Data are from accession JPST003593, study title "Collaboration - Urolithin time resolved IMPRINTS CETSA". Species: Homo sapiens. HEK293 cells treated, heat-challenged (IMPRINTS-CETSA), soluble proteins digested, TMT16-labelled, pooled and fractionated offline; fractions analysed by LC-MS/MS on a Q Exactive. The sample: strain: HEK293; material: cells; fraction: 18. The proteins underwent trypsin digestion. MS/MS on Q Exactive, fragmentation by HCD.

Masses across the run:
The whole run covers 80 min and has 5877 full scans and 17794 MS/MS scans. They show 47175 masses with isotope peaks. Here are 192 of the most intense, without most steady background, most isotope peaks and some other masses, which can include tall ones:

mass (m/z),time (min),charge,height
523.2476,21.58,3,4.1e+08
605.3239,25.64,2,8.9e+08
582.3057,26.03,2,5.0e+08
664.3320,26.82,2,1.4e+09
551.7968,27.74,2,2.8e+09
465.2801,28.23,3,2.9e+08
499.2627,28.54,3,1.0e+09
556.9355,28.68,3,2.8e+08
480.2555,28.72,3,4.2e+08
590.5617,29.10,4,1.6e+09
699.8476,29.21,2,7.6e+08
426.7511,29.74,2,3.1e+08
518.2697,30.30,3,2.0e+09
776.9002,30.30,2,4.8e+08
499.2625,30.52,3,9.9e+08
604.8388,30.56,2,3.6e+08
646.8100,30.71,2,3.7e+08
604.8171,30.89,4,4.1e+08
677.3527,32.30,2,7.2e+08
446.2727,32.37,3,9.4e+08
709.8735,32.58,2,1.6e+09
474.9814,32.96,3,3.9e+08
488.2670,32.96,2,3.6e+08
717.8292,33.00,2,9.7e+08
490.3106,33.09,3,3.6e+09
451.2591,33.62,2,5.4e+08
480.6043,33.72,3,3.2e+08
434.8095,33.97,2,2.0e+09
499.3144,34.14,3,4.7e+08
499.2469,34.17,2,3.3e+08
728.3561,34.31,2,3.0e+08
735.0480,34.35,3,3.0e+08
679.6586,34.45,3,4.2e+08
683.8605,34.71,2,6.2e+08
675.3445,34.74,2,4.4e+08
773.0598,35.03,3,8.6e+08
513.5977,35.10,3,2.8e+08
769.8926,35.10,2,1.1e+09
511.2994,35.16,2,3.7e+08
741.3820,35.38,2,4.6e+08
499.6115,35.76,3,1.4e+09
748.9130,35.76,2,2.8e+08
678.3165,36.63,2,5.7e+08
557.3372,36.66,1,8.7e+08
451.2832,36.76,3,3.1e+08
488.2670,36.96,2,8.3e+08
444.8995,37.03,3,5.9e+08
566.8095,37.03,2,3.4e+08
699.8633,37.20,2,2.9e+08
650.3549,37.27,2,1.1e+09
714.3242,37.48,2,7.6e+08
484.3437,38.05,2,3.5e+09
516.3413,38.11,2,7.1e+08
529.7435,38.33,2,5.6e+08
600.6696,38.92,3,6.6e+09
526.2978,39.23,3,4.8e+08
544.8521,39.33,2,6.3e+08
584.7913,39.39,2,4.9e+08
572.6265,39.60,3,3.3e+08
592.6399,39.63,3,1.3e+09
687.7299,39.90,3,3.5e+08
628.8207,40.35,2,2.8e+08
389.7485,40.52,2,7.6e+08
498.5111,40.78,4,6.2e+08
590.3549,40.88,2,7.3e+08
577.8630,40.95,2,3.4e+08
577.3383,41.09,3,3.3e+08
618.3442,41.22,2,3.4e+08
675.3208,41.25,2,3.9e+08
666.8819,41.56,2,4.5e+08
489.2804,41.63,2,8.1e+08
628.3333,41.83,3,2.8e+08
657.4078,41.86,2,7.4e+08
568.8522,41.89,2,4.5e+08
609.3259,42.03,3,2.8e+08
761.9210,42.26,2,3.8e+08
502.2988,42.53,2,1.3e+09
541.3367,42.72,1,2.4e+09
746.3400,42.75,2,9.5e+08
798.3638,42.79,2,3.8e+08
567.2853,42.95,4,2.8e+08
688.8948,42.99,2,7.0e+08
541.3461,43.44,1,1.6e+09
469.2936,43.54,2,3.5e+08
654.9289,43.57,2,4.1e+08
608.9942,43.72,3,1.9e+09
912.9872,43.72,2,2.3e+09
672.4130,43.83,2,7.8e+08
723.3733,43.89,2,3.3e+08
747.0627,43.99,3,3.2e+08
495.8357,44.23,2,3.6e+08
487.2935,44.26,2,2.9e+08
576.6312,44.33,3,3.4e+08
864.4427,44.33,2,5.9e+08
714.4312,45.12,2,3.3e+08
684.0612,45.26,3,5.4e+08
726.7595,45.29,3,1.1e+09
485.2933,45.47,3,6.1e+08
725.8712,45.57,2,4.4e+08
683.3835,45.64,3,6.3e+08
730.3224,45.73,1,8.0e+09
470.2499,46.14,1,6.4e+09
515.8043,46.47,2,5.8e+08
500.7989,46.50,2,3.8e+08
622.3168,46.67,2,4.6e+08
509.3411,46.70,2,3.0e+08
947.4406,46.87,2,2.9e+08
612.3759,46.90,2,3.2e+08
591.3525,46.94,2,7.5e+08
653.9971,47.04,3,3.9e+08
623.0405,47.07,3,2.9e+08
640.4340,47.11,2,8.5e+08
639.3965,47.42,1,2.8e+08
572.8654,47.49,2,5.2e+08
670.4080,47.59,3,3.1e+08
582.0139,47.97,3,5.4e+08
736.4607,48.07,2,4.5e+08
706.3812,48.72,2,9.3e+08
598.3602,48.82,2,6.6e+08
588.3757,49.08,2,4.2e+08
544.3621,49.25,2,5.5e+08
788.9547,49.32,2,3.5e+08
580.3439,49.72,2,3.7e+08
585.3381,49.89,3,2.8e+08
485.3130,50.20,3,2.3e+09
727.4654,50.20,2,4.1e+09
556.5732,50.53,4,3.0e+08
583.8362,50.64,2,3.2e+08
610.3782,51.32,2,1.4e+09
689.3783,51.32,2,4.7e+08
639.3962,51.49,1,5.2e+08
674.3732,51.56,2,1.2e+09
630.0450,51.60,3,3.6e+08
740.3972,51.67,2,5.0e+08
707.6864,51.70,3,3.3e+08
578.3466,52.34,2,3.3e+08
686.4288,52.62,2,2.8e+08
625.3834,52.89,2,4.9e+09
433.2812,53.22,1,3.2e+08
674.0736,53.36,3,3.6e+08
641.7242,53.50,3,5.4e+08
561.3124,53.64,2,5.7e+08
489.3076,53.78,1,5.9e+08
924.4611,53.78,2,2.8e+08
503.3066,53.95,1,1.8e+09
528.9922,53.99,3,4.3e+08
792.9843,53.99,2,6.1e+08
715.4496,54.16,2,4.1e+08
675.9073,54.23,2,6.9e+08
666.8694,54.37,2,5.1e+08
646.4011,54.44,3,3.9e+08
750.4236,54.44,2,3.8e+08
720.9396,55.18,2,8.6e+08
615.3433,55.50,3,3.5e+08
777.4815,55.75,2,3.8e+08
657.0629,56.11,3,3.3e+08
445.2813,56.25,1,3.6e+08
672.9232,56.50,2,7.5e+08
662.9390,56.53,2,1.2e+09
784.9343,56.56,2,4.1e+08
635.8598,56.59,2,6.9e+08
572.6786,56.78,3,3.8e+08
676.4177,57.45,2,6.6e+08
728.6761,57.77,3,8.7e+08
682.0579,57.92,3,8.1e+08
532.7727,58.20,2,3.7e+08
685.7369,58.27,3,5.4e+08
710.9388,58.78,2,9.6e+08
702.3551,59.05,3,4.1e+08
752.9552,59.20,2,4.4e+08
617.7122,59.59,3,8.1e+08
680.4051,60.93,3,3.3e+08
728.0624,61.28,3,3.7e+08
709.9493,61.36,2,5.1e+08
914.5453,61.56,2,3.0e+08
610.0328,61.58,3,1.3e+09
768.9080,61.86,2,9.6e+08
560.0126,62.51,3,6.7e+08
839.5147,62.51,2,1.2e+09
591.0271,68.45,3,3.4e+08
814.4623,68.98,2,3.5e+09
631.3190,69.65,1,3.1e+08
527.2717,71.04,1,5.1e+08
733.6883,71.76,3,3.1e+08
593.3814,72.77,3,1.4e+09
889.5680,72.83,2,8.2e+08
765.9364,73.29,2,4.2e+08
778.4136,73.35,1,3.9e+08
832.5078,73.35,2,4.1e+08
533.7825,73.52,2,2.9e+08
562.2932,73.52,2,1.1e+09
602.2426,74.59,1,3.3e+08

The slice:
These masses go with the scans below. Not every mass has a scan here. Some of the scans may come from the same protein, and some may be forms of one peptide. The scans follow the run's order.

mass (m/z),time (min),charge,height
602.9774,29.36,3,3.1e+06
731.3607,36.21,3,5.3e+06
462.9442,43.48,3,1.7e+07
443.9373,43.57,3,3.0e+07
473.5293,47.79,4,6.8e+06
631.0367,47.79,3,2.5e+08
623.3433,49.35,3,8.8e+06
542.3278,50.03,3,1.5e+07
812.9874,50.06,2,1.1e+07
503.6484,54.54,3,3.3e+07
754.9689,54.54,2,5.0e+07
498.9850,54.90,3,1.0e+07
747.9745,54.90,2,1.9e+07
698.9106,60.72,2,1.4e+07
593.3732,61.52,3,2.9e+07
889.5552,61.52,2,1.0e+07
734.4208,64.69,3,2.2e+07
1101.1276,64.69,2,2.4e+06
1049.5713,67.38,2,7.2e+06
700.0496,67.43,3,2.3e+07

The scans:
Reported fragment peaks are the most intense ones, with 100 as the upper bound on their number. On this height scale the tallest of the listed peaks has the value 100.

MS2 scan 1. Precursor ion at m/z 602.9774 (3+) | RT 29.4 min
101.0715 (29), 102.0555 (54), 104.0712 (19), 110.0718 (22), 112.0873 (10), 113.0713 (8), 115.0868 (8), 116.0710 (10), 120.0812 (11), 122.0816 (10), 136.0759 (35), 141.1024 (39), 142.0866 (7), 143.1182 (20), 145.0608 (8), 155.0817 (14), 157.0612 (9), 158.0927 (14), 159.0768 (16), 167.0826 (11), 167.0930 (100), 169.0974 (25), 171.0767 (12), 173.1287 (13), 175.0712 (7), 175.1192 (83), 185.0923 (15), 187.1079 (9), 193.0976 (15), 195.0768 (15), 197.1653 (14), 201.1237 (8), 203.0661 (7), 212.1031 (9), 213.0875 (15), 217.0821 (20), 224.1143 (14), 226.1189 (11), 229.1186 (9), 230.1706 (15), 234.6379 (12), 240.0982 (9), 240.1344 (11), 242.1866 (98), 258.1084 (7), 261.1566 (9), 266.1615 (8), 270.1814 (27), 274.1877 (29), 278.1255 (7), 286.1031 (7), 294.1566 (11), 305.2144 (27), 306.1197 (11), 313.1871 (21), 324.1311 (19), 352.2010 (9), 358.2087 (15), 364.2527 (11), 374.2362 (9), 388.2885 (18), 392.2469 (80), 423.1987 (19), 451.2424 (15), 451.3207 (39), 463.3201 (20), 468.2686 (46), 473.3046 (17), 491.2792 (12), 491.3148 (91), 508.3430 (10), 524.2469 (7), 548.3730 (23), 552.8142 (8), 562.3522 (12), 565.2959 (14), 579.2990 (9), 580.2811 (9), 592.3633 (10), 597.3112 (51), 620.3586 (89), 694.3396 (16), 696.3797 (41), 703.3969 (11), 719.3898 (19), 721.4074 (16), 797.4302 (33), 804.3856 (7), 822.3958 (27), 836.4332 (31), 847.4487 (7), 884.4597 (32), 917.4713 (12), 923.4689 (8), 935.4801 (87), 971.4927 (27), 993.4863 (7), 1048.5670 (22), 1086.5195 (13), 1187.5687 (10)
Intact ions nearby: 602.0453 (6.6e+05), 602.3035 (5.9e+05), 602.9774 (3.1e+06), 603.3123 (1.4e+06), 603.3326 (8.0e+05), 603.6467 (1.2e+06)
Sequence: [+304.2071]-SVETDSSTVEH[+57.0215]VR, 90%
Protein: Cytoplasmic FMR1-interacting protein 2 (CYFIP2, Q96F07)
What each peak is: 175.1192 (y1), 274.1877 (y2), 468.2686 (y3), 234.6379 (y3(2+)), 597.3112 (y4), 696.3797 (y5), 797.4302 (y6), 884.4597 (y7), 971.4927 (y8), 1086.5195 (y9), 1187.5687 (y10), 392.2469 (b1), 491.3148 (b2), 620.3586 (b3), 721.4074 (b4), 836.4332 (b5), 923.4689 (b6), 158.0927 (y1-NH3), 451.2424 (y3-NH3), 579.2990 (y4-H2O), 580.2811 (y4-NH3), 473.3046 (b2-H2O), 703.3969 (b4-H2O), 364.2527 (a1), 463.3201 (a2), 592.3633 (a3), 423.1987 (int. VEH[+57.0215]), 524.2469 (int. TVEH[+57.0215]), 102.0555 (Imm-E), 110.0718 (Imm-H), 112.0873 (Imm-R-NH3), 305.2144 (whole tag)

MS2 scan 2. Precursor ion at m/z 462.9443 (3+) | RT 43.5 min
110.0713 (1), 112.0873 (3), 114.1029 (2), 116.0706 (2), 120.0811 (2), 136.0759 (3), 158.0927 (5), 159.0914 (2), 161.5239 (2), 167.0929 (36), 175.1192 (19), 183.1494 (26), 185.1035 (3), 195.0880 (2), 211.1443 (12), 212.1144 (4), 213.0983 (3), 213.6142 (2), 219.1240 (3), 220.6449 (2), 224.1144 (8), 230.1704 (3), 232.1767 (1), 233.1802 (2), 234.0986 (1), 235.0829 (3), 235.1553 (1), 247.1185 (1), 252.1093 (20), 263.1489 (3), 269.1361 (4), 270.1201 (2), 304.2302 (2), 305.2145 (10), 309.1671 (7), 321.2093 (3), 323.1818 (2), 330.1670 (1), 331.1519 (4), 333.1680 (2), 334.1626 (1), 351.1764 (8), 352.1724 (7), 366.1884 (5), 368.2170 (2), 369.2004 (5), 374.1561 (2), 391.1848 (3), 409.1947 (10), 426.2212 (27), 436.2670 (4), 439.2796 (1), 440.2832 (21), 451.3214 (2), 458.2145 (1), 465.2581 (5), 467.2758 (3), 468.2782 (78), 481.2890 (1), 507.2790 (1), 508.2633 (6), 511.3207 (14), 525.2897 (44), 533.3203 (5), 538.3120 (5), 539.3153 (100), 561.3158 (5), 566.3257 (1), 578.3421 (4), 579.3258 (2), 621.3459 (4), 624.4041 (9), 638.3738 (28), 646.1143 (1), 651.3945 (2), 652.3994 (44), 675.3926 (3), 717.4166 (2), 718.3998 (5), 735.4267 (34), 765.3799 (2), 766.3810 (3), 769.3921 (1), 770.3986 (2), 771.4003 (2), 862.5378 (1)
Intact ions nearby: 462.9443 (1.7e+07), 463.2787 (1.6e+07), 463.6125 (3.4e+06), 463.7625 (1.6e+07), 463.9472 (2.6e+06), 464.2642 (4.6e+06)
Sequence: [+304.2071]-YALPLVGH[+57.0215]R, 75%
Protein: Protein disulfide-isomerase A4 (PDIA4, P13667), if the peptide is right
What each peak is: 175.1192 (y1), 369.2004 (y2), 185.1035 (y2(2+)), 426.2212 (y3), 213.6142 (y3(2+)), 525.2897 (y4), 263.1489 (y4(2+)), 638.3738 (y5), 735.4267 (y6), 368.2170 (y6(2+)), 468.2782 (b1), 539.3153 (b2), 652.3994 (b3), 862.5378 (b5), 158.0927 (y1-NH3), 352.1724 (y2-NH3), 409.1947 (y3-NH3), 507.2790 (y4-H2O), 508.2633 (y4-NH3), 621.3459 (y5-NH3), 718.3998 (y6-NH3), 440.2832 (a1), 511.3207 (a2), 624.4041 (a3), 183.1494 (int. LP-CO), 211.1443 (int. LP), 224.1144 (int. GH[+57.0215]-CO), 252.1093 (int. GH[+57.0215]), 351.1764 (int. VGH[+57.0215]), 561.3158 (int. PLVGH[+57.0215]), 110.0713 (Imm-H), 112.0873 (Imm-R-NH3), 136.0759 (Imm-Y), 305.2145 (whole tag)

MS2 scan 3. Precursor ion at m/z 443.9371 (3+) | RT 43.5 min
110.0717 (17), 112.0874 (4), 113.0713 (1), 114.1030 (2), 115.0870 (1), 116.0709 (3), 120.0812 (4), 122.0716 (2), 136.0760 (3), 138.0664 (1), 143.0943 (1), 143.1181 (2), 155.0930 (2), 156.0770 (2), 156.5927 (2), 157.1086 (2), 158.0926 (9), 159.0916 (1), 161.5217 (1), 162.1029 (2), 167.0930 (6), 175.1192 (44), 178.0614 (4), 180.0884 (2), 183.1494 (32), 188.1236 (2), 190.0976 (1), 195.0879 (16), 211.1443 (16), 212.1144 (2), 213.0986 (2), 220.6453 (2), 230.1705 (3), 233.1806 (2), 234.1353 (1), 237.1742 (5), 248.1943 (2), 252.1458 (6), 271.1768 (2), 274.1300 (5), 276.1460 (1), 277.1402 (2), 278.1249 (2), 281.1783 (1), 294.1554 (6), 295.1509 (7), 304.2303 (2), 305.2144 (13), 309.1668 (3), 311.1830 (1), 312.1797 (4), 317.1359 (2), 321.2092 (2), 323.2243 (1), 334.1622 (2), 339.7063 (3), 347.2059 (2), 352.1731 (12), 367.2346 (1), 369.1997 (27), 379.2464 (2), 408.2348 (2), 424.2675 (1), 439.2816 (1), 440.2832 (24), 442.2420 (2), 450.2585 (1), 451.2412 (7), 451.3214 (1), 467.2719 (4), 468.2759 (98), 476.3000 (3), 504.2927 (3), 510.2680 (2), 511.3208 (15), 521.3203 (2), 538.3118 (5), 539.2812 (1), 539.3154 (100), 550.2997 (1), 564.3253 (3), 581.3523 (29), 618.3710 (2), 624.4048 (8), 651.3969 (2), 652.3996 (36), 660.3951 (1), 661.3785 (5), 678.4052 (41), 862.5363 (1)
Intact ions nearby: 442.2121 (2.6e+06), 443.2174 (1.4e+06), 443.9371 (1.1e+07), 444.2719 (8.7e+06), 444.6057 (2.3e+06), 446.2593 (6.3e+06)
Sequence: [+304.2071]-YALPLVGHR, 99%
Protein: Protein disulfide-isomerase A4 (PDIA4, P13667)
What each peak is: 175.1192 (y1), 312.1797 (y2), 156.5927 (y2(2+)), 369.1997 (y3), 581.3523 (y5), 678.4052 (y6), 339.7063 (y6(2+)), 468.2759 (b1), 539.3154 (b2), 652.3996 (b3), 862.5363 (b5), 157.1086 (y1-H2O), 158.0926 (y1-NH3), 295.1509 (y2-NH3), 352.1731 (y3-NH3), 450.2585 (y4-H2O), 451.2412 (y4-NH3), 564.3253 (y5-NH3), 661.3785 (y6-NH3), 440.2832 (a1), 511.3208 (a2), 624.4048 (a3), 167.0930 (int. GH-CO), 183.1494 (int. LP-CO), 195.0879 (int. GH), 211.1443 (int. LP), 294.1554 (int. VGH), 367.2346 (int. PLVG), 504.2927 (int. PLVGH), 110.0717 (Imm-H), 112.0874 (Imm-R-NH3), 136.0760 (Imm-Y), 305.2144 (whole tag)

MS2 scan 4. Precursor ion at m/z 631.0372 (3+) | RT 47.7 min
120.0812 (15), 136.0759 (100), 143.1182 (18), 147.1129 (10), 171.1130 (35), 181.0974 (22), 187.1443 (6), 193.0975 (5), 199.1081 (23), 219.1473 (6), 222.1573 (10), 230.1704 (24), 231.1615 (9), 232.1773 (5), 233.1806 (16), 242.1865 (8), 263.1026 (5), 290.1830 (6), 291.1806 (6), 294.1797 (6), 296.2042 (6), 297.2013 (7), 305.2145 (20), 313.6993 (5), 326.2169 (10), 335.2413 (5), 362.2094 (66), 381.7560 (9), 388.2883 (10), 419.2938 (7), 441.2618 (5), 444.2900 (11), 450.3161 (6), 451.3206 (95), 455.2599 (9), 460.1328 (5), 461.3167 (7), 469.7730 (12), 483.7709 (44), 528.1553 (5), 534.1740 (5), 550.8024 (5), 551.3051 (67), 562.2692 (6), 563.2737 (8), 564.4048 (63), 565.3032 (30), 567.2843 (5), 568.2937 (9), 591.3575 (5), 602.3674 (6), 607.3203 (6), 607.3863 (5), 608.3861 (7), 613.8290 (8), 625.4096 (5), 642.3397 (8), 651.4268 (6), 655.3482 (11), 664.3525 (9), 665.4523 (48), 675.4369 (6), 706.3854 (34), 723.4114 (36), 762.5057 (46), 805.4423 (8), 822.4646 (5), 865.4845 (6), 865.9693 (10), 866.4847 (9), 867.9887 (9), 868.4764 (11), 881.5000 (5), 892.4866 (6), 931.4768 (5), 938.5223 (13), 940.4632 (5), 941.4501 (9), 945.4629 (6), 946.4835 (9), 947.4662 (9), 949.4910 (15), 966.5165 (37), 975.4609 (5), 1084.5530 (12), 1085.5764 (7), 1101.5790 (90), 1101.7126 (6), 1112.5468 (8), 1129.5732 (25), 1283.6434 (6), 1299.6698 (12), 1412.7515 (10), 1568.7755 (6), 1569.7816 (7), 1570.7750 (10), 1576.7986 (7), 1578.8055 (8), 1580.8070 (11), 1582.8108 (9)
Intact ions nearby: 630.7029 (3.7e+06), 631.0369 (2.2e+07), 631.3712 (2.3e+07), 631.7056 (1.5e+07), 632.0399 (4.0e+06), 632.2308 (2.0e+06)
Sequence: [+304.2071]-RFDVSGYPTLK[+304.2071], 50%; alternatively [+304.2071]-RFDVSGYPTIK[+304.2071], 50%
The I/L forms fit the peaks equally well.
Protein: Protein disulfide-isomerase A4 (PDIA4, P13667)
What each peak is, assuming the first: 451.3206 (y1), 564.4048 (y2), 665.4523 (y3), 762.5057 (y4), 381.7560 (y4(2+)), 461.3167 (b1), 231.1615 (b1(2+)), 608.3861 (b2), 723.4114 (b3), 362.2094 (b3(2+)), 455.2599 (b5(2+)), 483.7709 (b6(2+)), 565.3032 (b7(2+)), 613.8290 (b8(2+)), 664.3525 (b9(2+)), 591.3575 (b2-NH3), 706.3854 (b3-NH3), 892.4866 (b5-NH3), 655.3482 (b9-H2O(2+)), 171.1130 (int. PT-CO), 181.0974 (int. PT-H2O), 199.1081 (int. PT), 263.1026 (int. FD), 120.0812 (Imm-F), 136.0759 (Imm-Y), 305.2145 (whole tag)

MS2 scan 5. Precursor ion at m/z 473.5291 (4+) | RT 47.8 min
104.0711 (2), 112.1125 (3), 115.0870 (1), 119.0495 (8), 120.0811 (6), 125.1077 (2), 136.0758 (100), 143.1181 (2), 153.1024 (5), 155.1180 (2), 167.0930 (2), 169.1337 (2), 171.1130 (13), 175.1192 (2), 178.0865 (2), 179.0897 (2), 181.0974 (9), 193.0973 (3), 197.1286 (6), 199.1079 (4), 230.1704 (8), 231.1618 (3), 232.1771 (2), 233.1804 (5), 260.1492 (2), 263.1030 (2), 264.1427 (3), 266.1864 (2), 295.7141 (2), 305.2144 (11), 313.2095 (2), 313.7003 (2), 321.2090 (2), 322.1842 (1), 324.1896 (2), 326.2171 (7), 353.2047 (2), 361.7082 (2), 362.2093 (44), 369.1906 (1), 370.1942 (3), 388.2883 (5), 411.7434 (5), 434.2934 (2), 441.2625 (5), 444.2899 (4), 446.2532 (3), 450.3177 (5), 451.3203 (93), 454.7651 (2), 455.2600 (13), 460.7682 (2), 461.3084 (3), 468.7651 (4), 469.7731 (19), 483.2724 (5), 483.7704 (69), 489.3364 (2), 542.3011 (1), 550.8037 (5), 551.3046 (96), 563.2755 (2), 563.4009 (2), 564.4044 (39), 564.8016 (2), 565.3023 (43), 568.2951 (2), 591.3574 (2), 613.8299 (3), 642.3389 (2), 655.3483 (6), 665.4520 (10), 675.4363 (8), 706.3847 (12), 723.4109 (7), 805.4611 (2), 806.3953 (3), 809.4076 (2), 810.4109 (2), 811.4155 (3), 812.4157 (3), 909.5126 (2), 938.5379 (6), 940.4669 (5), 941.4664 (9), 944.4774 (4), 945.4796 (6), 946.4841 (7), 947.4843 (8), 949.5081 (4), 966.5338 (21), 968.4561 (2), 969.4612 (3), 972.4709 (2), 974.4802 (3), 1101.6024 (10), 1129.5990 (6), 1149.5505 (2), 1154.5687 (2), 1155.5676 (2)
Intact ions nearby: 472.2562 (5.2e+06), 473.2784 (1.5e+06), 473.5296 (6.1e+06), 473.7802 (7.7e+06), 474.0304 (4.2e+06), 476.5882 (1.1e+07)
Sequence: [+304.2071]-RFDVSGYPTLK[+304.2071], 50%; alternatively [+304.2071]-RFDVSGYPTIK[+304.2071], 50%
The I/L forms fit the peaks equally well.
Protein: Protein disulfide-isomerase A4 (PDIA4, P13667)
What each peak is, assuming the first: 451.3203 (y1), 564.4044 (y2), 665.4520 (y3), 231.1618 (b1(2+)), 723.4109 (b3), 362.2093 (b3(2+)), 411.7434 (b4(2+)), 909.5126 (b5), 455.2600 (b5(2+)), 966.5338 (b6), 483.7704 (b6(2+)), 1129.5990 (b7), 565.3023 (b7(2+)), 613.8299 (b8(2+)), 434.2934 (y1-NH3), 591.3574 (b2-NH3), 706.3847 (b3-NH3), 353.2047 (b3-H2O(2+)), 805.4611 (b4-NH3), 446.2532 (b5-H2O(2+)), 949.5081 (b6-NH3), 655.3483 (b9-H2O(2+)), 938.5379 (a6), 1101.6024 (a7), 171.1130 (int. PT-CO), 181.0974 (int. PT-H2O), 199.1079 (int. PT), 263.1030 (int. FD), 120.0811 (Imm-F), 136.0758 (Imm-Y), 305.2144 (whole tag)

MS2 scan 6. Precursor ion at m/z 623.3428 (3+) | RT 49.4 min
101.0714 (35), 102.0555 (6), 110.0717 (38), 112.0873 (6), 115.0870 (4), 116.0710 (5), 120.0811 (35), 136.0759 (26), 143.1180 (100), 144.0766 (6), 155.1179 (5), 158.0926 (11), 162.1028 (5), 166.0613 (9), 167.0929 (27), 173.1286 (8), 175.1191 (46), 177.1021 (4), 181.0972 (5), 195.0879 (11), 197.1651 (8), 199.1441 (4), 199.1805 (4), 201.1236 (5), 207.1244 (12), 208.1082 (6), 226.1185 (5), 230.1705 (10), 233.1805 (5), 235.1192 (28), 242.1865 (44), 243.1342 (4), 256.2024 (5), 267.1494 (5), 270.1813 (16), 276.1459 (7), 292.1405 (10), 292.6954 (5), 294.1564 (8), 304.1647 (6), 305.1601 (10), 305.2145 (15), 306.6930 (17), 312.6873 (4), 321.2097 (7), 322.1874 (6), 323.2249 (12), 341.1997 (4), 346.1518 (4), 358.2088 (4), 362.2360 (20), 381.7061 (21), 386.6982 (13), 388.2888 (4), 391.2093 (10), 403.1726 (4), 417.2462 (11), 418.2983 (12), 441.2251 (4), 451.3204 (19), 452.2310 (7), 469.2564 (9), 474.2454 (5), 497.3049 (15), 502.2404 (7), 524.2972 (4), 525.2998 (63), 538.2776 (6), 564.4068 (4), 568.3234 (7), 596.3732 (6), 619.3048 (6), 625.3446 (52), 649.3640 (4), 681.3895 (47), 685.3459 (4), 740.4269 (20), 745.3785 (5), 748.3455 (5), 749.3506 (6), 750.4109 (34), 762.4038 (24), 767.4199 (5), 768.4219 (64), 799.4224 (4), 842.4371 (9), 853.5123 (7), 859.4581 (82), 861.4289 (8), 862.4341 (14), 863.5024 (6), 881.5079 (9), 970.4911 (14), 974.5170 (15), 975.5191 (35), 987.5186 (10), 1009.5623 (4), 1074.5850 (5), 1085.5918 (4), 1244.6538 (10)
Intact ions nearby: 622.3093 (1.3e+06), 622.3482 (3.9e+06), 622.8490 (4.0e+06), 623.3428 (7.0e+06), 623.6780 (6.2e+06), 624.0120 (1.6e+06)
Sequence: [+304.2071]-GYVGSIQPHGVFFR, 99%
Protein: Protein RRP5 homolog (PDCD11, Q14690)
What each peak is: 175.1191 (y1), 322.1874 (y2), 469.2564 (y3), 568.3234 (y4), 625.3446 (y5), 762.4038 (y6), 381.7061 (y6(2+)), 859.4581 (y7), 987.5186 (y8), 1244.6538 (y11), 362.2360 (b1), 525.2998 (b2), 681.3895 (b4), 768.4219 (b5), 881.5079 (b6), 1009.5623 (b7), 158.0926 (y1-NH3), 305.1601 (y2-NH3), 452.2310 (y3-NH3), 745.3785 (y6-NH3), 842.4371 (y7-NH3), 970.4911 (y8-NH3), 750.4109 (b5-H2O), 863.5024 (b6-H2O), 497.3049 (a2), 596.3732 (a3), 740.4269 (a5), 853.5123 (a6), 167.0929 (int. HG-CO), 173.1286 (int. SI-CO), 195.0879 (int. HG), 201.1236 (int. SI), 207.1244 (int. PH-CO), 226.1185 (int. QP), 235.1192 (int. PH), 292.1405 (int. PHG), 294.1564 (int. HGV), 304.1647 (int. GVF), 391.2093 (int. PHGV), 441.2251 (int. HGVF), 538.2776 (int. PHGVF), 685.3459 (int. PHGVFF), 101.0714 (Imm-Q), 110.0717 (Imm-H), 112.0873 (Imm-R-NH3), 120.0811 (Imm-F), 136.0759 (Imm-Y), 305.2145 (whole tag)

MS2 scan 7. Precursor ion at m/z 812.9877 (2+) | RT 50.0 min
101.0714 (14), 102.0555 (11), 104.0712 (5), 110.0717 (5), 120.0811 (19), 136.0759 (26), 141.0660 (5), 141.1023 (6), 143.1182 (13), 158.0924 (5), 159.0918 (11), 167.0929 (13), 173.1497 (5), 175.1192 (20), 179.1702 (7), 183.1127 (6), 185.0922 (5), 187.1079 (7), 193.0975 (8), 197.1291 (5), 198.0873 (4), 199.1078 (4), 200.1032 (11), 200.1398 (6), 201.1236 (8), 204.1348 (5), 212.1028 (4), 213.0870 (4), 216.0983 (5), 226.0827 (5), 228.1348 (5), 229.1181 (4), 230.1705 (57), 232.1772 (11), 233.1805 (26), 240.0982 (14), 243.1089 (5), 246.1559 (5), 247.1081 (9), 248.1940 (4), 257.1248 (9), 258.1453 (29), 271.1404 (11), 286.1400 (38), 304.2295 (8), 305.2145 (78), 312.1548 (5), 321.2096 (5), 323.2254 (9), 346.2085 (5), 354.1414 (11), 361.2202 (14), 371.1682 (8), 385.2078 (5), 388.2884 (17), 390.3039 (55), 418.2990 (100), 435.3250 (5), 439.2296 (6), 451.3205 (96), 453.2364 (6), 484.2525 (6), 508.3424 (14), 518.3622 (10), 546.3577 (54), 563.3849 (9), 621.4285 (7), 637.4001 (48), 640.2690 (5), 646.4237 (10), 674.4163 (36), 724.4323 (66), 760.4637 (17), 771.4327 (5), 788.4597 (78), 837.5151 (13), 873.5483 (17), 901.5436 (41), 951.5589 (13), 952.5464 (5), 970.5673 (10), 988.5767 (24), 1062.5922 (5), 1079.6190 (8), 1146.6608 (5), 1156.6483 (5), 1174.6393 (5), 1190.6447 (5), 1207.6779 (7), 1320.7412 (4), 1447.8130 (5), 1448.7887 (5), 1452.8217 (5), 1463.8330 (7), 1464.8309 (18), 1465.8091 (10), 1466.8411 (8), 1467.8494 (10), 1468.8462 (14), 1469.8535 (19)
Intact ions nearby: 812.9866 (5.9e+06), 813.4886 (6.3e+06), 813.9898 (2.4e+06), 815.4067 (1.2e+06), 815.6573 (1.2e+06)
Sequence: [+304.2071]-LQQNISWK[+304.2071], 99%
Protein: HEAT repeat-containing protein 1 (HEATR1, Q9H583)
What each peak is: 451.3205 (y1), 637.4001 (y2), 724.4323 (y3), 837.5151 (y4), 951.5589 (y5), 1079.6190 (y6), 1207.6779 (y7), 418.2990 (b1), 546.3577 (b2), 674.4163 (b3), 788.4597 (b4), 901.5436 (b5), 988.5767 (b6), 1062.5922 (y6-NH3), 1190.6447 (y7-NH3), 771.4327 (b4-NH3), 970.5673 (b6-H2O), 1156.6483 (b7-H2O), 390.3039 (a1), 518.3622 (a2), 646.4237 (a3), 760.4637 (a4), 873.5483 (a5), 183.1127 (int. IS-H2O), 200.1398 (int. NI-CO), 201.1236 (int. IS), 228.1348 (int. NI), 243.1089 (int. QN), 257.1248 (int. QQ), 371.1682 (int. QQN), 484.2525 (int. QQNI), 101.0714 (Imm-Q), 159.0918 (Imm-W), 305.2145 (whole tag)

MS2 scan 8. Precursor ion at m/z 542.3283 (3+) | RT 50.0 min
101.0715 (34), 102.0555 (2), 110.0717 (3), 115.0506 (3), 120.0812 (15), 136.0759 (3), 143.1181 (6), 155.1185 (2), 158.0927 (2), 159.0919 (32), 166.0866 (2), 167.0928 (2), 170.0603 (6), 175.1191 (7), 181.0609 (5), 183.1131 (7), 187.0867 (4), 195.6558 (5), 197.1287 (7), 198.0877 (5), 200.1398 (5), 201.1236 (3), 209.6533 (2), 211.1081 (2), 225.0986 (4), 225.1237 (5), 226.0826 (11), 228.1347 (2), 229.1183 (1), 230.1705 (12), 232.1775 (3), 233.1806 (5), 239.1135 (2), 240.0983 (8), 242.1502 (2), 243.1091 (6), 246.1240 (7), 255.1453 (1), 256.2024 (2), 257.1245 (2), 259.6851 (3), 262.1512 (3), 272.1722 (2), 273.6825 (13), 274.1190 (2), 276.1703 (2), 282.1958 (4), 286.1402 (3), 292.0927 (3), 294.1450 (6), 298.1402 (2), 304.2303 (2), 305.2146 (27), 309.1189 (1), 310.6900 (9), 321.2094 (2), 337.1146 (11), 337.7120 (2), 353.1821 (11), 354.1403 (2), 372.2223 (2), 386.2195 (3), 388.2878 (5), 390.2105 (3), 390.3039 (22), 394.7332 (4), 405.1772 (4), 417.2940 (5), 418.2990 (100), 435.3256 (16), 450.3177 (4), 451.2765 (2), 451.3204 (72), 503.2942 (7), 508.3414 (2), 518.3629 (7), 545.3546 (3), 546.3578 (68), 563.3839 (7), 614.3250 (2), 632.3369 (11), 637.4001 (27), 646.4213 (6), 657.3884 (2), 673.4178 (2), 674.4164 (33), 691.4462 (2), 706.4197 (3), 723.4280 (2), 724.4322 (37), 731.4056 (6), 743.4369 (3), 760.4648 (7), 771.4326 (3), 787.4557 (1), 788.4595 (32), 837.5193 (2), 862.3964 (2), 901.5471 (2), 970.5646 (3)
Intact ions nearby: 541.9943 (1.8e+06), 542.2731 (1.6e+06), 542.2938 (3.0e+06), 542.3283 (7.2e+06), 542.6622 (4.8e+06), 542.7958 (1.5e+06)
Same neutral mass as scan 7, at another charge and at about the same time. The peaks in common include that scan's b2, b3, b4, b5, y1, y2, y3 and y4.
Sequence: [+304.2071]-LQQNISWK[+304.2071], 99%
Protein: HEAT repeat-containing protein 1 (HEATR1, Q9H583)
What each peak is: 451.3204 (y1), 637.4001 (y2), 724.4322 (y3), 837.5193 (y4), 418.2990 (b1), 546.3578 (b2), 674.4164 (b3), 788.4595 (b4), 901.5471 (b5), 310.6900 (y2-NH3(2+)), 706.4197 (y3-H2O), 657.3884 (b3-NH3), 771.4326 (b4-NH3), 970.5646 (b6-H2O), 390.3039 (a1), 518.3629 (a2), 646.4213 (a3), 760.4648 (a4), 183.1131 (int. IS-H2O), 200.1398 (int. NI-CO), 201.1236 (int. IS), 228.1347 (int. NI), 243.1091 (int. QN), 246.1240 (int. SW-CO), 257.1245 (int. QQ), 274.1190 (int. SW), 101.0715 (Imm-Q), 159.0919 (Imm-W), 305.2146 (whole tag)

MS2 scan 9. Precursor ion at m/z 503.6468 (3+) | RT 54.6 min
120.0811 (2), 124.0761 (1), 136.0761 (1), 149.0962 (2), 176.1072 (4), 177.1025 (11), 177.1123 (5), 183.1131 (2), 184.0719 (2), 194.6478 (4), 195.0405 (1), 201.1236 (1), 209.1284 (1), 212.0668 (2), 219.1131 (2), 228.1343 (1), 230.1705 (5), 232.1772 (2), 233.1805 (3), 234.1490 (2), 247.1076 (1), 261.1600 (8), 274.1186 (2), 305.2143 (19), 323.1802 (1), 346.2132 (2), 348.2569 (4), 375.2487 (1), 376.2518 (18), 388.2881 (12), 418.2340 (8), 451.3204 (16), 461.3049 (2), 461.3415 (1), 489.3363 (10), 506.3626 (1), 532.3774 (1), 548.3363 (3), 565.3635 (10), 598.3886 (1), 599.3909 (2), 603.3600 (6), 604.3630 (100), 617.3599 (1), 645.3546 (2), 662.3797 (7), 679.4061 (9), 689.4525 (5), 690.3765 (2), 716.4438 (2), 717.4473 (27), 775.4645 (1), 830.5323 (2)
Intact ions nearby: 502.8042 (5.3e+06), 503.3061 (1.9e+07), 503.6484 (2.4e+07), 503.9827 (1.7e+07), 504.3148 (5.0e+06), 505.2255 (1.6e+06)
Sequence: [+304.2071]-ALDLLNNK[+304.2071], 99%
Protein: HEAT repeat-containing protein 1 (HEATR1, Q9H583)
What each peak is: 451.3204 (y1), 565.3635 (y2), 679.4061 (y3), 376.2518 (b1), 489.3363 (b2), 604.3630 (b3), 717.4473 (b4), 830.5323 (b5), 548.3363 (y2-NH3), 662.3797 (y3-NH3), 775.4645 (y4-NH3), 348.2569 (a1), 461.3415 (a2), 689.4525 (a4), 228.1343 (int. LN), 305.2143 (whole tag)

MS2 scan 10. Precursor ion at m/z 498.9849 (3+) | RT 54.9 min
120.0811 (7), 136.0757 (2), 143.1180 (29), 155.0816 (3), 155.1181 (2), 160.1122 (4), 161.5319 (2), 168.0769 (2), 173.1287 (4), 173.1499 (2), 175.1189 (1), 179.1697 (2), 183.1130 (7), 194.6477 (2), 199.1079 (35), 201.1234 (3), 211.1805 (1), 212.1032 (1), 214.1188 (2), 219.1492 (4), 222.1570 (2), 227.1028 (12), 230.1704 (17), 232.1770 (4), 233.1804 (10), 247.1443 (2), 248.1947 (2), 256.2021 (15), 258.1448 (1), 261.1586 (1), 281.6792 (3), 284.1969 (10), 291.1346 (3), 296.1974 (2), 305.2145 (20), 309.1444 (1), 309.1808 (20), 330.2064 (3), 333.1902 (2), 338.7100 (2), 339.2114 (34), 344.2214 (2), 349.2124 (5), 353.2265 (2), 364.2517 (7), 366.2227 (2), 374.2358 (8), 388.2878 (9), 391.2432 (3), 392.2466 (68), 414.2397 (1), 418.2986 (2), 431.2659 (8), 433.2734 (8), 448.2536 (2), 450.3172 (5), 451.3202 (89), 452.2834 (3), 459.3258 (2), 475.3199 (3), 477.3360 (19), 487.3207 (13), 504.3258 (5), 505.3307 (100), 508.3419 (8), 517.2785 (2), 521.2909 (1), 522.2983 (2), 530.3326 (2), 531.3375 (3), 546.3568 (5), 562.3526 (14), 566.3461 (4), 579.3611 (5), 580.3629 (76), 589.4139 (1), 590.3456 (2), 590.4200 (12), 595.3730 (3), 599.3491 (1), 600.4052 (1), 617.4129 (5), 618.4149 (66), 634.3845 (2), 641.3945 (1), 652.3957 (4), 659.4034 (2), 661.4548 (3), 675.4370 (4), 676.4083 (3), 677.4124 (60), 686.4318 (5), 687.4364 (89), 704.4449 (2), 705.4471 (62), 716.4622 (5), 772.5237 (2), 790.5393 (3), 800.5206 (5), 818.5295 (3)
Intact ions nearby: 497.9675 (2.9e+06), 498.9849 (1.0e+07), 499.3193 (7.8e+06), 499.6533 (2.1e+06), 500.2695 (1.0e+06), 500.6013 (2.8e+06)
Sequence: [+304.2071]-SLLSLPEK[+304.2071], 99%
Protein: Cell division cycle and apoptosis regulator protein 1 (CCAR1, Q8IX12)
What each peak is: 451.3202 (y1), 580.3629 (y2), 677.4124 (y3), 339.2114 (y3(2+)), 392.2466 (b1), 505.3307 (b2), 618.4149 (b3), 705.4471 (b4), 818.5295 (b5), 562.3526 (y2-H2O), 281.6792 (y2-H2O(2+)), 659.4034 (y3-H2O), 330.2064 (y3-H2O(2+)), 487.3207 (b2-H2O), 600.4052 (b3-H2O), 687.4364 (b4-H2O), 800.5206 (b5-H2O), 364.2517 (a1), 477.3360 (a2), 590.4200 (a3), 790.5393 (a5), 173.1287 (int. LS-CO), 183.1130 (int. LS-H2O), 199.1079 (int. PE-CO), 201.1234 (int. LS), 227.1028 (int. PE), 305.2145 (whole tag)

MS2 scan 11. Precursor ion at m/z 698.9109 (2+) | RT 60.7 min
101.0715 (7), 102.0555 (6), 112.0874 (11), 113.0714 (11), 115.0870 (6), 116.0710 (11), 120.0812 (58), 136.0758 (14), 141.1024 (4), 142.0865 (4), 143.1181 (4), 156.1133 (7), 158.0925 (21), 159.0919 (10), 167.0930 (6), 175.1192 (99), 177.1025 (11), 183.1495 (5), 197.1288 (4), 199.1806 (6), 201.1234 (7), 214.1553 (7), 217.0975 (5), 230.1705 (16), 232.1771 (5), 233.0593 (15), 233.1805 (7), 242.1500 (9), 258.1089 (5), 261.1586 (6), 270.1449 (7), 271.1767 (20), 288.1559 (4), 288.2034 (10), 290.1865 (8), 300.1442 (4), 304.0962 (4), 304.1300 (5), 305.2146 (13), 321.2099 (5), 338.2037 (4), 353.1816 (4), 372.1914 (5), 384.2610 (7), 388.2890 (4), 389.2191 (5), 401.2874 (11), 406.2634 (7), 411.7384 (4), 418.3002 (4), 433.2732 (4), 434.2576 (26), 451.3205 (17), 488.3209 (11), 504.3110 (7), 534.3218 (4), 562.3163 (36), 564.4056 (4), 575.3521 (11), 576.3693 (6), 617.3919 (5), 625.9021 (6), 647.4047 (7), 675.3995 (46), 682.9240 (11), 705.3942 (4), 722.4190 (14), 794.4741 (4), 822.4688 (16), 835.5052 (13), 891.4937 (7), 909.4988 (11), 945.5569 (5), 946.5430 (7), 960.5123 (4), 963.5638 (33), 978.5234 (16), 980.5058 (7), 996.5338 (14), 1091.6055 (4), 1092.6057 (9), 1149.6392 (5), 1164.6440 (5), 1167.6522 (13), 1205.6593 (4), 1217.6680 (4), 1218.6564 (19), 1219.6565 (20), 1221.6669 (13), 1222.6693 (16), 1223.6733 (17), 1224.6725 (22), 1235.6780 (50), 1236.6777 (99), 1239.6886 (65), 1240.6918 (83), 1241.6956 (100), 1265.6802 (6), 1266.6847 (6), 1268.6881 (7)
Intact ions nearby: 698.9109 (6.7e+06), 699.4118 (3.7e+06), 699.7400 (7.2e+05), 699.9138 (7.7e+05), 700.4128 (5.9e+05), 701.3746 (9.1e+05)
Sequence: [+304.2071]-EQLFSSLLR, 99%
Protein: Antigen peptide transporter 2 (TAP2, Q03519)
What each peak is: 175.1192 (y1), 288.2034 (y2), 401.2874 (y3), 488.3209 (y4), 575.3521 (y5), 722.4190 (y6), 835.5052 (y7), 963.5638 (y8), 434.2576 (b1), 562.3163 (b2), 675.3995 (b3), 822.4688 (b4), 909.4988 (b5), 996.5338 (b6), 158.0925 (y1-NH3), 271.1767 (y2-NH3), 384.2610 (y3-NH3), 705.3942 (y6-NH3), 945.5569 (y8-H2O), 946.5430 (y8-NH3), 891.4937 (b5-H2O), 978.5234 (b6-H2O), 1091.6055 (b7-H2O), 406.2634 (a1), 534.3218 (a2), 647.4047 (a3), 794.4741 (a4), 270.1449 (int. SSL-H2O), 288.1559 (int. SSL), 389.2191 (int. QLF), 101.0715 (Imm-Q), 102.0555 (Imm-E), 112.0874 (Imm-R-NH3), 120.0812 (Imm-F), 305.2146 (whole tag)

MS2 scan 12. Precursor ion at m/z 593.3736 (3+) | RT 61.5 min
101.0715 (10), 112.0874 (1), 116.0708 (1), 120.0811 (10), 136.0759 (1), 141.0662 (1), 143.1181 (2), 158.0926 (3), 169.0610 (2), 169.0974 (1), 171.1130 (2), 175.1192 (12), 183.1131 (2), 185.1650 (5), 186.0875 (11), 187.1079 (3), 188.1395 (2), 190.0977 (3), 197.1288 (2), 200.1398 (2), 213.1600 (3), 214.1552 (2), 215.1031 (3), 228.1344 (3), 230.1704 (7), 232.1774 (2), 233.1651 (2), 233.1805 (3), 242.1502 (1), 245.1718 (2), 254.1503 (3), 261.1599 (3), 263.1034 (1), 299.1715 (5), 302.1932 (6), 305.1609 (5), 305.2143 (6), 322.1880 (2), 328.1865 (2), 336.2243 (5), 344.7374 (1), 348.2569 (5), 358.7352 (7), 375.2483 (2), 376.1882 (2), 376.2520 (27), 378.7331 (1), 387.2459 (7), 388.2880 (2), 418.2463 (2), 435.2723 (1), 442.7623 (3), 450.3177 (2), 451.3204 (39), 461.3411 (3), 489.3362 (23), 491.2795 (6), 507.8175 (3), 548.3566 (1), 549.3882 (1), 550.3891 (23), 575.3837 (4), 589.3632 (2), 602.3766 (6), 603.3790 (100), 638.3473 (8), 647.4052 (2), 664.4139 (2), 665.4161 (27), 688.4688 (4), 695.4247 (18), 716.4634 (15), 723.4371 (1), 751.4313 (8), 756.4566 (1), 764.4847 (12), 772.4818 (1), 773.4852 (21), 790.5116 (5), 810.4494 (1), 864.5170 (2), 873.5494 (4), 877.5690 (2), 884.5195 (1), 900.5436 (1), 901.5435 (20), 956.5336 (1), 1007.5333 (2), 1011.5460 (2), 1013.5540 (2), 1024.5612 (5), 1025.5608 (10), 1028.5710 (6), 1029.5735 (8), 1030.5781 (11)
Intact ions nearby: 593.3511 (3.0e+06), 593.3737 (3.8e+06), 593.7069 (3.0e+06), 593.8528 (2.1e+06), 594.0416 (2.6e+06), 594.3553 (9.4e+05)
Sequence: [+304.2071]-AINIGQLVDVK[+304.2071], 99%
Protein: Protein RRP5 homolog (PDCD11, Q14690)
What each peak is: 451.3204 (y1), 550.3891 (y2), 665.4161 (y3), 764.4847 (y4), 877.5690 (y5), 376.2520 (b1), 489.3362 (b2), 603.3790 (b3), 716.4634 (b4), 773.4852 (b5), 901.5435 (b6), 647.4052 (y3-H2O), 756.4566 (b5-NH3), 884.5195 (b6-NH3), 348.2569 (a1), 461.3411 (a2), 575.3837 (a3), 688.4688 (a4), 873.5494 (a6), 143.1181 (int. IG-CO), 158.0926 (int. GQ-CO), 171.1130 (int. IG), 185.1650 (int. LV-CO), 186.0875 (int. GQ), 187.1079 (int. VD-CO), 200.1398 (int. IN-CO), 213.1600 (int. LV), 214.1552 (int. QL-CO), 215.1031 (int. VD), 228.1344 (int. IN), 242.1502 (int. QL), 299.1715 (int. IGQ), 328.1865 (int. LVD), 101.0715 (Imm-Q), 305.2143 (whole tag)

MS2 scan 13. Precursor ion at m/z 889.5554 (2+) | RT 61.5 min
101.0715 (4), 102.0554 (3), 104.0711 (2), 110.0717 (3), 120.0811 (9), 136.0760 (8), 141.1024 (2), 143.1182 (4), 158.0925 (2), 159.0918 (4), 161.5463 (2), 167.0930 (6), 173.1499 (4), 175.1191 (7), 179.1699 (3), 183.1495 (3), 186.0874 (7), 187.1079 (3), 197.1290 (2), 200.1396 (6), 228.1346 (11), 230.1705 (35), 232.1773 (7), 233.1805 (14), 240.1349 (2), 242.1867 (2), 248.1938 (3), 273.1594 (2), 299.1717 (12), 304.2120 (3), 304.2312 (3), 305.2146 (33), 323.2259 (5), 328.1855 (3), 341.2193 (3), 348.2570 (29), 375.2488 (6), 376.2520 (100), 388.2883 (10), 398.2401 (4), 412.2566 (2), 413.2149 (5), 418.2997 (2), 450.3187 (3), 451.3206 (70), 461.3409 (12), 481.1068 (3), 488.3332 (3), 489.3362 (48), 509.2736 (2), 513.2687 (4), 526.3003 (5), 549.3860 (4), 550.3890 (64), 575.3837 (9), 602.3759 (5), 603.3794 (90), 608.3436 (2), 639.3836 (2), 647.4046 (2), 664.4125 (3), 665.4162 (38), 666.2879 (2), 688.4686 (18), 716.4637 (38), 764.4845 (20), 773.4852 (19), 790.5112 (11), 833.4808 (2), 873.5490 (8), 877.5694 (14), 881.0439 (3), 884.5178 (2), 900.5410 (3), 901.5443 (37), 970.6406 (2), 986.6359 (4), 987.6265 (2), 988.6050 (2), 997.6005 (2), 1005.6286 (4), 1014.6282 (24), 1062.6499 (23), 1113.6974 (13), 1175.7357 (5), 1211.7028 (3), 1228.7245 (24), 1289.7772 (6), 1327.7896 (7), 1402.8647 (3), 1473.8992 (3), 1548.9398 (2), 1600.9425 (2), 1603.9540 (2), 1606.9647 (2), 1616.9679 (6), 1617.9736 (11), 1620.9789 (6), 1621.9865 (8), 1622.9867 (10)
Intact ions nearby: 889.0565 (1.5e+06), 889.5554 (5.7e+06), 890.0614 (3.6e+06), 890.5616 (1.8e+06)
Same neutral mass as scan 12, in a different charge state and at about the same time. Recurring here: that scan's b4, b5, b6, y1, y2, y3, y4 and y5.
Sequence: [+304.2071]-AINIGQLVDVK[+304.2071], 99%
Protein: Protein RRP5 homolog (PDCD11, Q14690)
What each peak is: 451.3206 (y1), 550.3890 (y2), 665.4162 (y3), 764.4845 (y4), 877.5694 (y5), 1005.6286 (y6), 1062.6499 (y7), 1175.7357 (y8), 1289.7772 (y9), 1402.8647 (y10), 376.2520 (b1), 489.3362 (b2), 603.3794 (b3), 716.4637 (b4), 773.4852 (b5), 901.5443 (b6), 1014.6282 (b7), 1113.6974 (b8), 1228.7245 (b9), 1327.7896 (b10), 647.4046 (y3-H2O), 987.6265 (y6-H2O), 988.6050 (y6-NH3), 884.5178 (b6-NH3), 997.6005 (b7-NH3), 1211.7028 (b9-NH3), 348.2570 (a1), 461.3409 (a2), 575.3837 (a3), 688.4686 (a4), 873.5490 (a6), 986.6359 (a7), 881.0439 (precursor-NH3(2+)), 158.0925 (int. GQ-CO), 186.0874 (int. GQ), 200.1396 (int. IN-CO), 228.1346 (int. IN), 299.1717 (int. IGQ), 328.1855 (int. LVD), 341.2193 (int. INI), 398.2401 (int. INIG), 412.2566 (int. IGQL), 413.2149 (int. NIGQ), 101.0715 (Imm-Q), 305.2146 (whole tag)

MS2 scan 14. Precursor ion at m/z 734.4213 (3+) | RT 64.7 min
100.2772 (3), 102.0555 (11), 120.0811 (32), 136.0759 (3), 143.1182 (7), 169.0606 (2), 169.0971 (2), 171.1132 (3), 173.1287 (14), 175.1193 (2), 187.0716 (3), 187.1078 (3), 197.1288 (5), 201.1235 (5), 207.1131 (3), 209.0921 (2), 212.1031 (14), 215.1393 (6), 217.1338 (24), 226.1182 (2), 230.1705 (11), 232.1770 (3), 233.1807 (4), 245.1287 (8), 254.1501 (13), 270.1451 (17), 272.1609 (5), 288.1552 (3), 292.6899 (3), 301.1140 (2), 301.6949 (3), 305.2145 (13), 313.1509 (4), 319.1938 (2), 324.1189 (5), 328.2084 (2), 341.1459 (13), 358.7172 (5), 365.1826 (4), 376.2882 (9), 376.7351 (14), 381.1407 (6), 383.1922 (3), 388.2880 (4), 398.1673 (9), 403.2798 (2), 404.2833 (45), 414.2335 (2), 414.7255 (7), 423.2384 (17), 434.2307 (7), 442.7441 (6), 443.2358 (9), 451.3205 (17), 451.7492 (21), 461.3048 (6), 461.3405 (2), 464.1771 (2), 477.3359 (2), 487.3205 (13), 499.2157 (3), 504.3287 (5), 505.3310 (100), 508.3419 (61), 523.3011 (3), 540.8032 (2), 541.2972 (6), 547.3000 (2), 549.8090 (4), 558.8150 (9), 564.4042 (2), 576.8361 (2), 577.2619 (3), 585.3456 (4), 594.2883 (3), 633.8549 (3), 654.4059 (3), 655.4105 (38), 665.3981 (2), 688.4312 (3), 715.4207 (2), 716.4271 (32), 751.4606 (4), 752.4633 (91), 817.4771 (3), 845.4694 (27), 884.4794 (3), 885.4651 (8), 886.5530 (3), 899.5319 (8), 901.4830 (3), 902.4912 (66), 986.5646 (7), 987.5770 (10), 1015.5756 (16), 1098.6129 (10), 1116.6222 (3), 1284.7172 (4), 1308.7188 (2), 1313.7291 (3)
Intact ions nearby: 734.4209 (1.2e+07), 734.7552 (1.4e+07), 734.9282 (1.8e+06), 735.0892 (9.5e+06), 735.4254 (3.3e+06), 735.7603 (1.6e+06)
Sequence: [+304.2071]-VTPNEGLTVSFPFGK[+304.2071], 99%
Protein: Protein RRP5 homolog (PDCD11, Q14690)
What each peak is: 451.3205 (y1), 508.3419 (y2), 655.4105 (y3), 328.2084 (y3(2+)), 752.4633 (y4), 376.7351 (y4(2+)), 899.5319 (y5), 986.5646 (y6), 404.2833 (b1), 505.3310 (b2), 716.4271 (b4), 845.4694 (b5), 902.4912 (b6), 1015.5756 (b7), 1116.6222 (b8), 487.3205 (b2-H2O), 884.4794 (b6-H2O), 885.4651 (b6-NH3), 1098.6129 (b8-H2O), 1284.7172 (b10-H2O), 376.2882 (a1), 477.3359 (a2), 688.4312 (a4), 817.4771 (a5), 987.5770 (a7), 143.1182 (int. GL-CO), 169.0606 (int. EG-H2O), 169.0971 (int. VS-H2O), 171.1132 (int. GL), 173.1287 (int. TV-CO), 187.0716 (int. EG), 187.1078 (int. VS), 197.1288 (int. LT-H2O), 201.1235 (int. TV), 212.1031 (int. PN), 215.1393 (int. LT), 217.1338 (int. FP-CO), 245.1287 (int. FP), 254.1501 (int. GLT-H2O), 270.1451 (int. TVS-H2O), 272.1609 (int. GLT), 288.1552 (int. TVS), 301.1140 (int. NEG), 313.1509 (int. TPN), 341.1459 (int. PNE), 398.1673 (int. PNEG), 102.0555 (Imm-E), 120.0811 (Imm-F), 305.2145 (whole tag)

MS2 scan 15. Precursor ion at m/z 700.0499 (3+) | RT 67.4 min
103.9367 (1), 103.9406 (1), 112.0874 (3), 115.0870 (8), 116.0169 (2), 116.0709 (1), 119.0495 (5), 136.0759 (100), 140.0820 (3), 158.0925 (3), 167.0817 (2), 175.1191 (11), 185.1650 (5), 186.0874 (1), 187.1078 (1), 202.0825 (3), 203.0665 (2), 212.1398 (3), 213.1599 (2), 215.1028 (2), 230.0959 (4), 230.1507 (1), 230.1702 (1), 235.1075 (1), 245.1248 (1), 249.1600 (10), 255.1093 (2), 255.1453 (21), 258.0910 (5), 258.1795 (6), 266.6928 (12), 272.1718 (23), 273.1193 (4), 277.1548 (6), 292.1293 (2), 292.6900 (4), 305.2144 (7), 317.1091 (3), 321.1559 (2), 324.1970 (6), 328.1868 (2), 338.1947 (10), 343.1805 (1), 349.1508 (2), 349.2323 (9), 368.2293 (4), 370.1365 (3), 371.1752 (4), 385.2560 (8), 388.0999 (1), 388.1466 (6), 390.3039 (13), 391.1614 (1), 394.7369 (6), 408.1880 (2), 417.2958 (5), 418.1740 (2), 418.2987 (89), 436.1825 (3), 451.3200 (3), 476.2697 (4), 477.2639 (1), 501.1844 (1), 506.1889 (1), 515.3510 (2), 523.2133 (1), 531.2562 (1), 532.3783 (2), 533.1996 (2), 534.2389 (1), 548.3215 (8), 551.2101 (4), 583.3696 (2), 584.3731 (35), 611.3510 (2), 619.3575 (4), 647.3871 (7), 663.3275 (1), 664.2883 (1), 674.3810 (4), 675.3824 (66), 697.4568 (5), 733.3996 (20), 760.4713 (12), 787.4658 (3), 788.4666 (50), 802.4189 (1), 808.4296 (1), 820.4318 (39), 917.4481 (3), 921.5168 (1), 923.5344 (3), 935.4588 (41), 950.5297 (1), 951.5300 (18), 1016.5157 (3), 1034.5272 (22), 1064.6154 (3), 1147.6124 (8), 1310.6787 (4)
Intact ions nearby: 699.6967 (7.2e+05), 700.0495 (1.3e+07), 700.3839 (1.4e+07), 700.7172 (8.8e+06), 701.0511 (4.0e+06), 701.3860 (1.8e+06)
Sequence: [+304.2071]-LPC[+57.0215]IYLVDSGGAYLPR, 99%
Protein: Methylcrotonoyl-CoA carboxylase beta chain, mitochondrial (MCCC2, Q9HCC0)
What each peak is: 175.1191 (y1), 272.1718 (y2), 385.2560 (y3), 548.3215 (y4), 619.3575 (y5), 733.3996 (y7), 820.4318 (y8), 935.4588 (y9), 1034.5272 (y10), 1147.6124 (y11), 1310.6787 (y12), 418.2987 (b1), 515.3510 (b2), 675.3824 (b3), 788.4666 (b4), 951.5300 (b5), 1064.6154 (b6), 158.0925 (y1-NH3), 255.1453 (y2-NH3), 368.2293 (y3-NH3), 802.4189 (y8-H2O), 917.4481 (y9-H2O), 1016.5157 (y10-H2O), 390.3039 (a1), 647.3871 (a3), 760.4713 (a4), 923.5344 (a5), 185.1650 (int. LV-CO), 186.0874 (int. GGA), 187.1078 (int. VD-CO), 202.0825 (int. SGG), 203.0665 (int. DS), 213.1599 (int. LV), 215.1028 (int. VD), 230.0959 (int. PC[+57.0215]-CO), 235.1075 (int. AY), 249.1600 (int. IY-CO), 258.0910 (int. PC[+57.0215]), 273.1193 (int. SGGA), 277.1548 (int. IY), 292.1293 (int. GAY), 317.1091 (int. DSGG), 328.1868 (int. LVD), 349.1508 (int. GGAY), 371.1752 (int. PC[+57.0215]I), 534.2389 (int. PC[+57.0215]IY), 112.0874 (Imm-R-NH3), 136.0759 (Imm-Y), 305.2144 (whole tag)

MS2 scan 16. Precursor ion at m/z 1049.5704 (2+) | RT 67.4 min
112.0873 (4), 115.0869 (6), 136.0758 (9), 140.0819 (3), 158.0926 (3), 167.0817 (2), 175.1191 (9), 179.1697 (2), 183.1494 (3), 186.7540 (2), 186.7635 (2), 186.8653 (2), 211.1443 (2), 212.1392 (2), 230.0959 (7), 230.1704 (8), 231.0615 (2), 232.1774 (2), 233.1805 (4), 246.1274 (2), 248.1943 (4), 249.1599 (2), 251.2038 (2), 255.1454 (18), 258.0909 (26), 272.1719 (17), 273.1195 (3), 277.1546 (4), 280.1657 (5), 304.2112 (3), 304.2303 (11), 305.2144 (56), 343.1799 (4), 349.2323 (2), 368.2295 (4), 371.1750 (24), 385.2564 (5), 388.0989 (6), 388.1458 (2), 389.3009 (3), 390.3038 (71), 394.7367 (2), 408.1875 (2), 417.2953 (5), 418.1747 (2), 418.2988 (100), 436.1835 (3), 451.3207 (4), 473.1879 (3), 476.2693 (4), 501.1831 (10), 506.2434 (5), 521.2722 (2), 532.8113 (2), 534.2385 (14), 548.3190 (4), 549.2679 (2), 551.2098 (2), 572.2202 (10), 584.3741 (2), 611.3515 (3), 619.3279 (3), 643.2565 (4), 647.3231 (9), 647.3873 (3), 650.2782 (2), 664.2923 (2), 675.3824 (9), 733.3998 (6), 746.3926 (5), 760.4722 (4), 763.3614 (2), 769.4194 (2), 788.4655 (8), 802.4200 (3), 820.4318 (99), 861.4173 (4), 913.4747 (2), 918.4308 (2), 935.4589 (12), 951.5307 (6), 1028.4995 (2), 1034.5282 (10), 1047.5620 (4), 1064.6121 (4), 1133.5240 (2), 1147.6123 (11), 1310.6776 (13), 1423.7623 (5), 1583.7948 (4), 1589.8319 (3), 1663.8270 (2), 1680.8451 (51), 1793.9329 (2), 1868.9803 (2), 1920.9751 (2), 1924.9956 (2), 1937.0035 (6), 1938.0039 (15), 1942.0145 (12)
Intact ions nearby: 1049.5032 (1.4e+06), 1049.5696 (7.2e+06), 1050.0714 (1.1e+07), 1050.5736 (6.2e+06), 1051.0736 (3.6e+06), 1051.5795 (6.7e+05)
Same neutral mass as scan 15, at another charge and at about the same time. Shared peaks include that scan's y3, y4, y7, y8, y9, y10, y11 and y12.
Sequence: [+304.2071]-LPC[+57.0215]IYLVDSGGAYLPR, 99%
Protein: Methylcrotonoyl-CoA carboxylase beta chain, mitochondrial (MCCC2, Q9HCC0)
What each peak is: 175.1191 (y1), 272.1719 (y2), 385.2564 (y3), 548.3190 (y4), 733.3998 (y7), 820.4318 (y8), 935.4589 (y9), 1034.5282 (y10), 1147.6123 (y11), 1310.6776 (y12), 1423.7623 (y13), 1583.7948 (y14), 1680.8451 (y15), 418.2988 (b1), 675.3824 (b3), 788.4655 (b4), 951.5307 (b5), 1064.6121 (b6), 158.0926 (y1-NH3), 255.1454 (y2-NH3), 368.2295 (y3-NH3), 802.4200 (y8-H2O), 918.4308 (y9-NH3), 647.3231 (y12-NH3(2+)), 1663.8270 (y15-NH3), 390.3038 (a1), 647.3873 (a3), 760.4722 (a4), 183.1494 (int. LP-CO), 211.1443 (int. LP), 230.0959 (int. PC[+57.0215]-CO), 249.1599 (int. IY-CO), 258.0909 (int. PC[+57.0215]), 273.1195 (int. SGGA), 277.1546 (int. IY), 371.1750 (int. PC[+57.0215]I), 534.2385 (int. PC[+57.0215]IY), 746.3926 (int. PC[+57.0215]IYLV), 112.0873 (Imm-R-NH3), 136.0758 (Imm-Y), 305.2144 (whole tag)

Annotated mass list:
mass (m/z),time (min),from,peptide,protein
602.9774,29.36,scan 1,[+304.2071]-SVETDSSTVEH[+57.0215]VR,CYFIP2
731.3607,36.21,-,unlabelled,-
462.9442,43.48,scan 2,[+304.2071]-YALPLVGH[+57.0215]R (uncertain),"PDIA4, if the peptide is right"
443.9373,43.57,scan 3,[+304.2071]-YALPLVGHR,PDIA4
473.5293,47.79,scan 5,[+304.2071]-RFDVSGYPTLK[+304.2071] (I or L uncertain),PDIA4
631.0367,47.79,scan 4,[+304.2071]-RFDVSGYPTLK[+304.2071] (I or L uncertain),PDIA4
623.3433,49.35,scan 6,[+304.2071]-GYVGSIQPHGVFFR,PDCD11
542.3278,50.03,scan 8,[+304.2071]-LQQNISWK[+304.2071],HEATR1
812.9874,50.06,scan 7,[+304.2071]-LQQNISWK[+304.2071],HEATR1
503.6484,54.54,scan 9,[+304.2071]-ALDLLNNK[+304.2071],HEATR1
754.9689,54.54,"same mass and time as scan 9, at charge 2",[+304.2071]-ALDLLNNK[+304.2071],HEATR1
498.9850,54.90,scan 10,[+304.2071]-SLLSLPEK[+304.2071],CCAR1
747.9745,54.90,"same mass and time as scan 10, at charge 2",[+304.2071]-SLLSLPEK[+304.2071],CCAR1
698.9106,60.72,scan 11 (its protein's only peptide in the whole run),[+304.2071]-EQLFSSLLR,TAP2 (rests on one peptide)
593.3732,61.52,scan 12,[+304.2071]-AINIGQLVDVK[+304.2071],PDCD11
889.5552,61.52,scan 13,[+304.2071]-AINIGQLVDVK[+304.2071],PDCD11
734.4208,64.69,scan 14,[+304.2071]-VTPNEGLTVSFPFGK[+304.2071],PDCD11
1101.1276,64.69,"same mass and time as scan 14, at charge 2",[+304.2071]-VTPNEGLTVSFPFGK[+304.2071],PDCD11
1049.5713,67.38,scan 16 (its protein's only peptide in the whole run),[+304.2071]-LPC[+57.0215]IYLVDSGGAYLPR,MCCC2 (rests on one peptide)
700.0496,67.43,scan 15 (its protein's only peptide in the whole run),[+304.2071]-LPC[+57.0215]IYLVDSGGAYLPR,MCCC2 (rests on one peptide)

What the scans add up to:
- Scans 3, 4 and 5: 2 peptides of Protein disulfide-isomerase A4 (PDIA4, P13667). These scans cover residues 131-141 and 392-400 of its 645 residues. Scan 2 may belong here too.
- Scans 6, 12, 13 and 14: 3 peptides of Protein RRP5 homolog (PDCD11, Q14690). These scans cover residues 632-642, 1240-1254 and 1329-1342 of its 1871 residues.
- Scans 7, 8 and 9: 2 peptides of HEAT repeat-containing protein 1 (HEATR1, Q9H583). These scans cover residues 1619-1634 of its 2144 residues.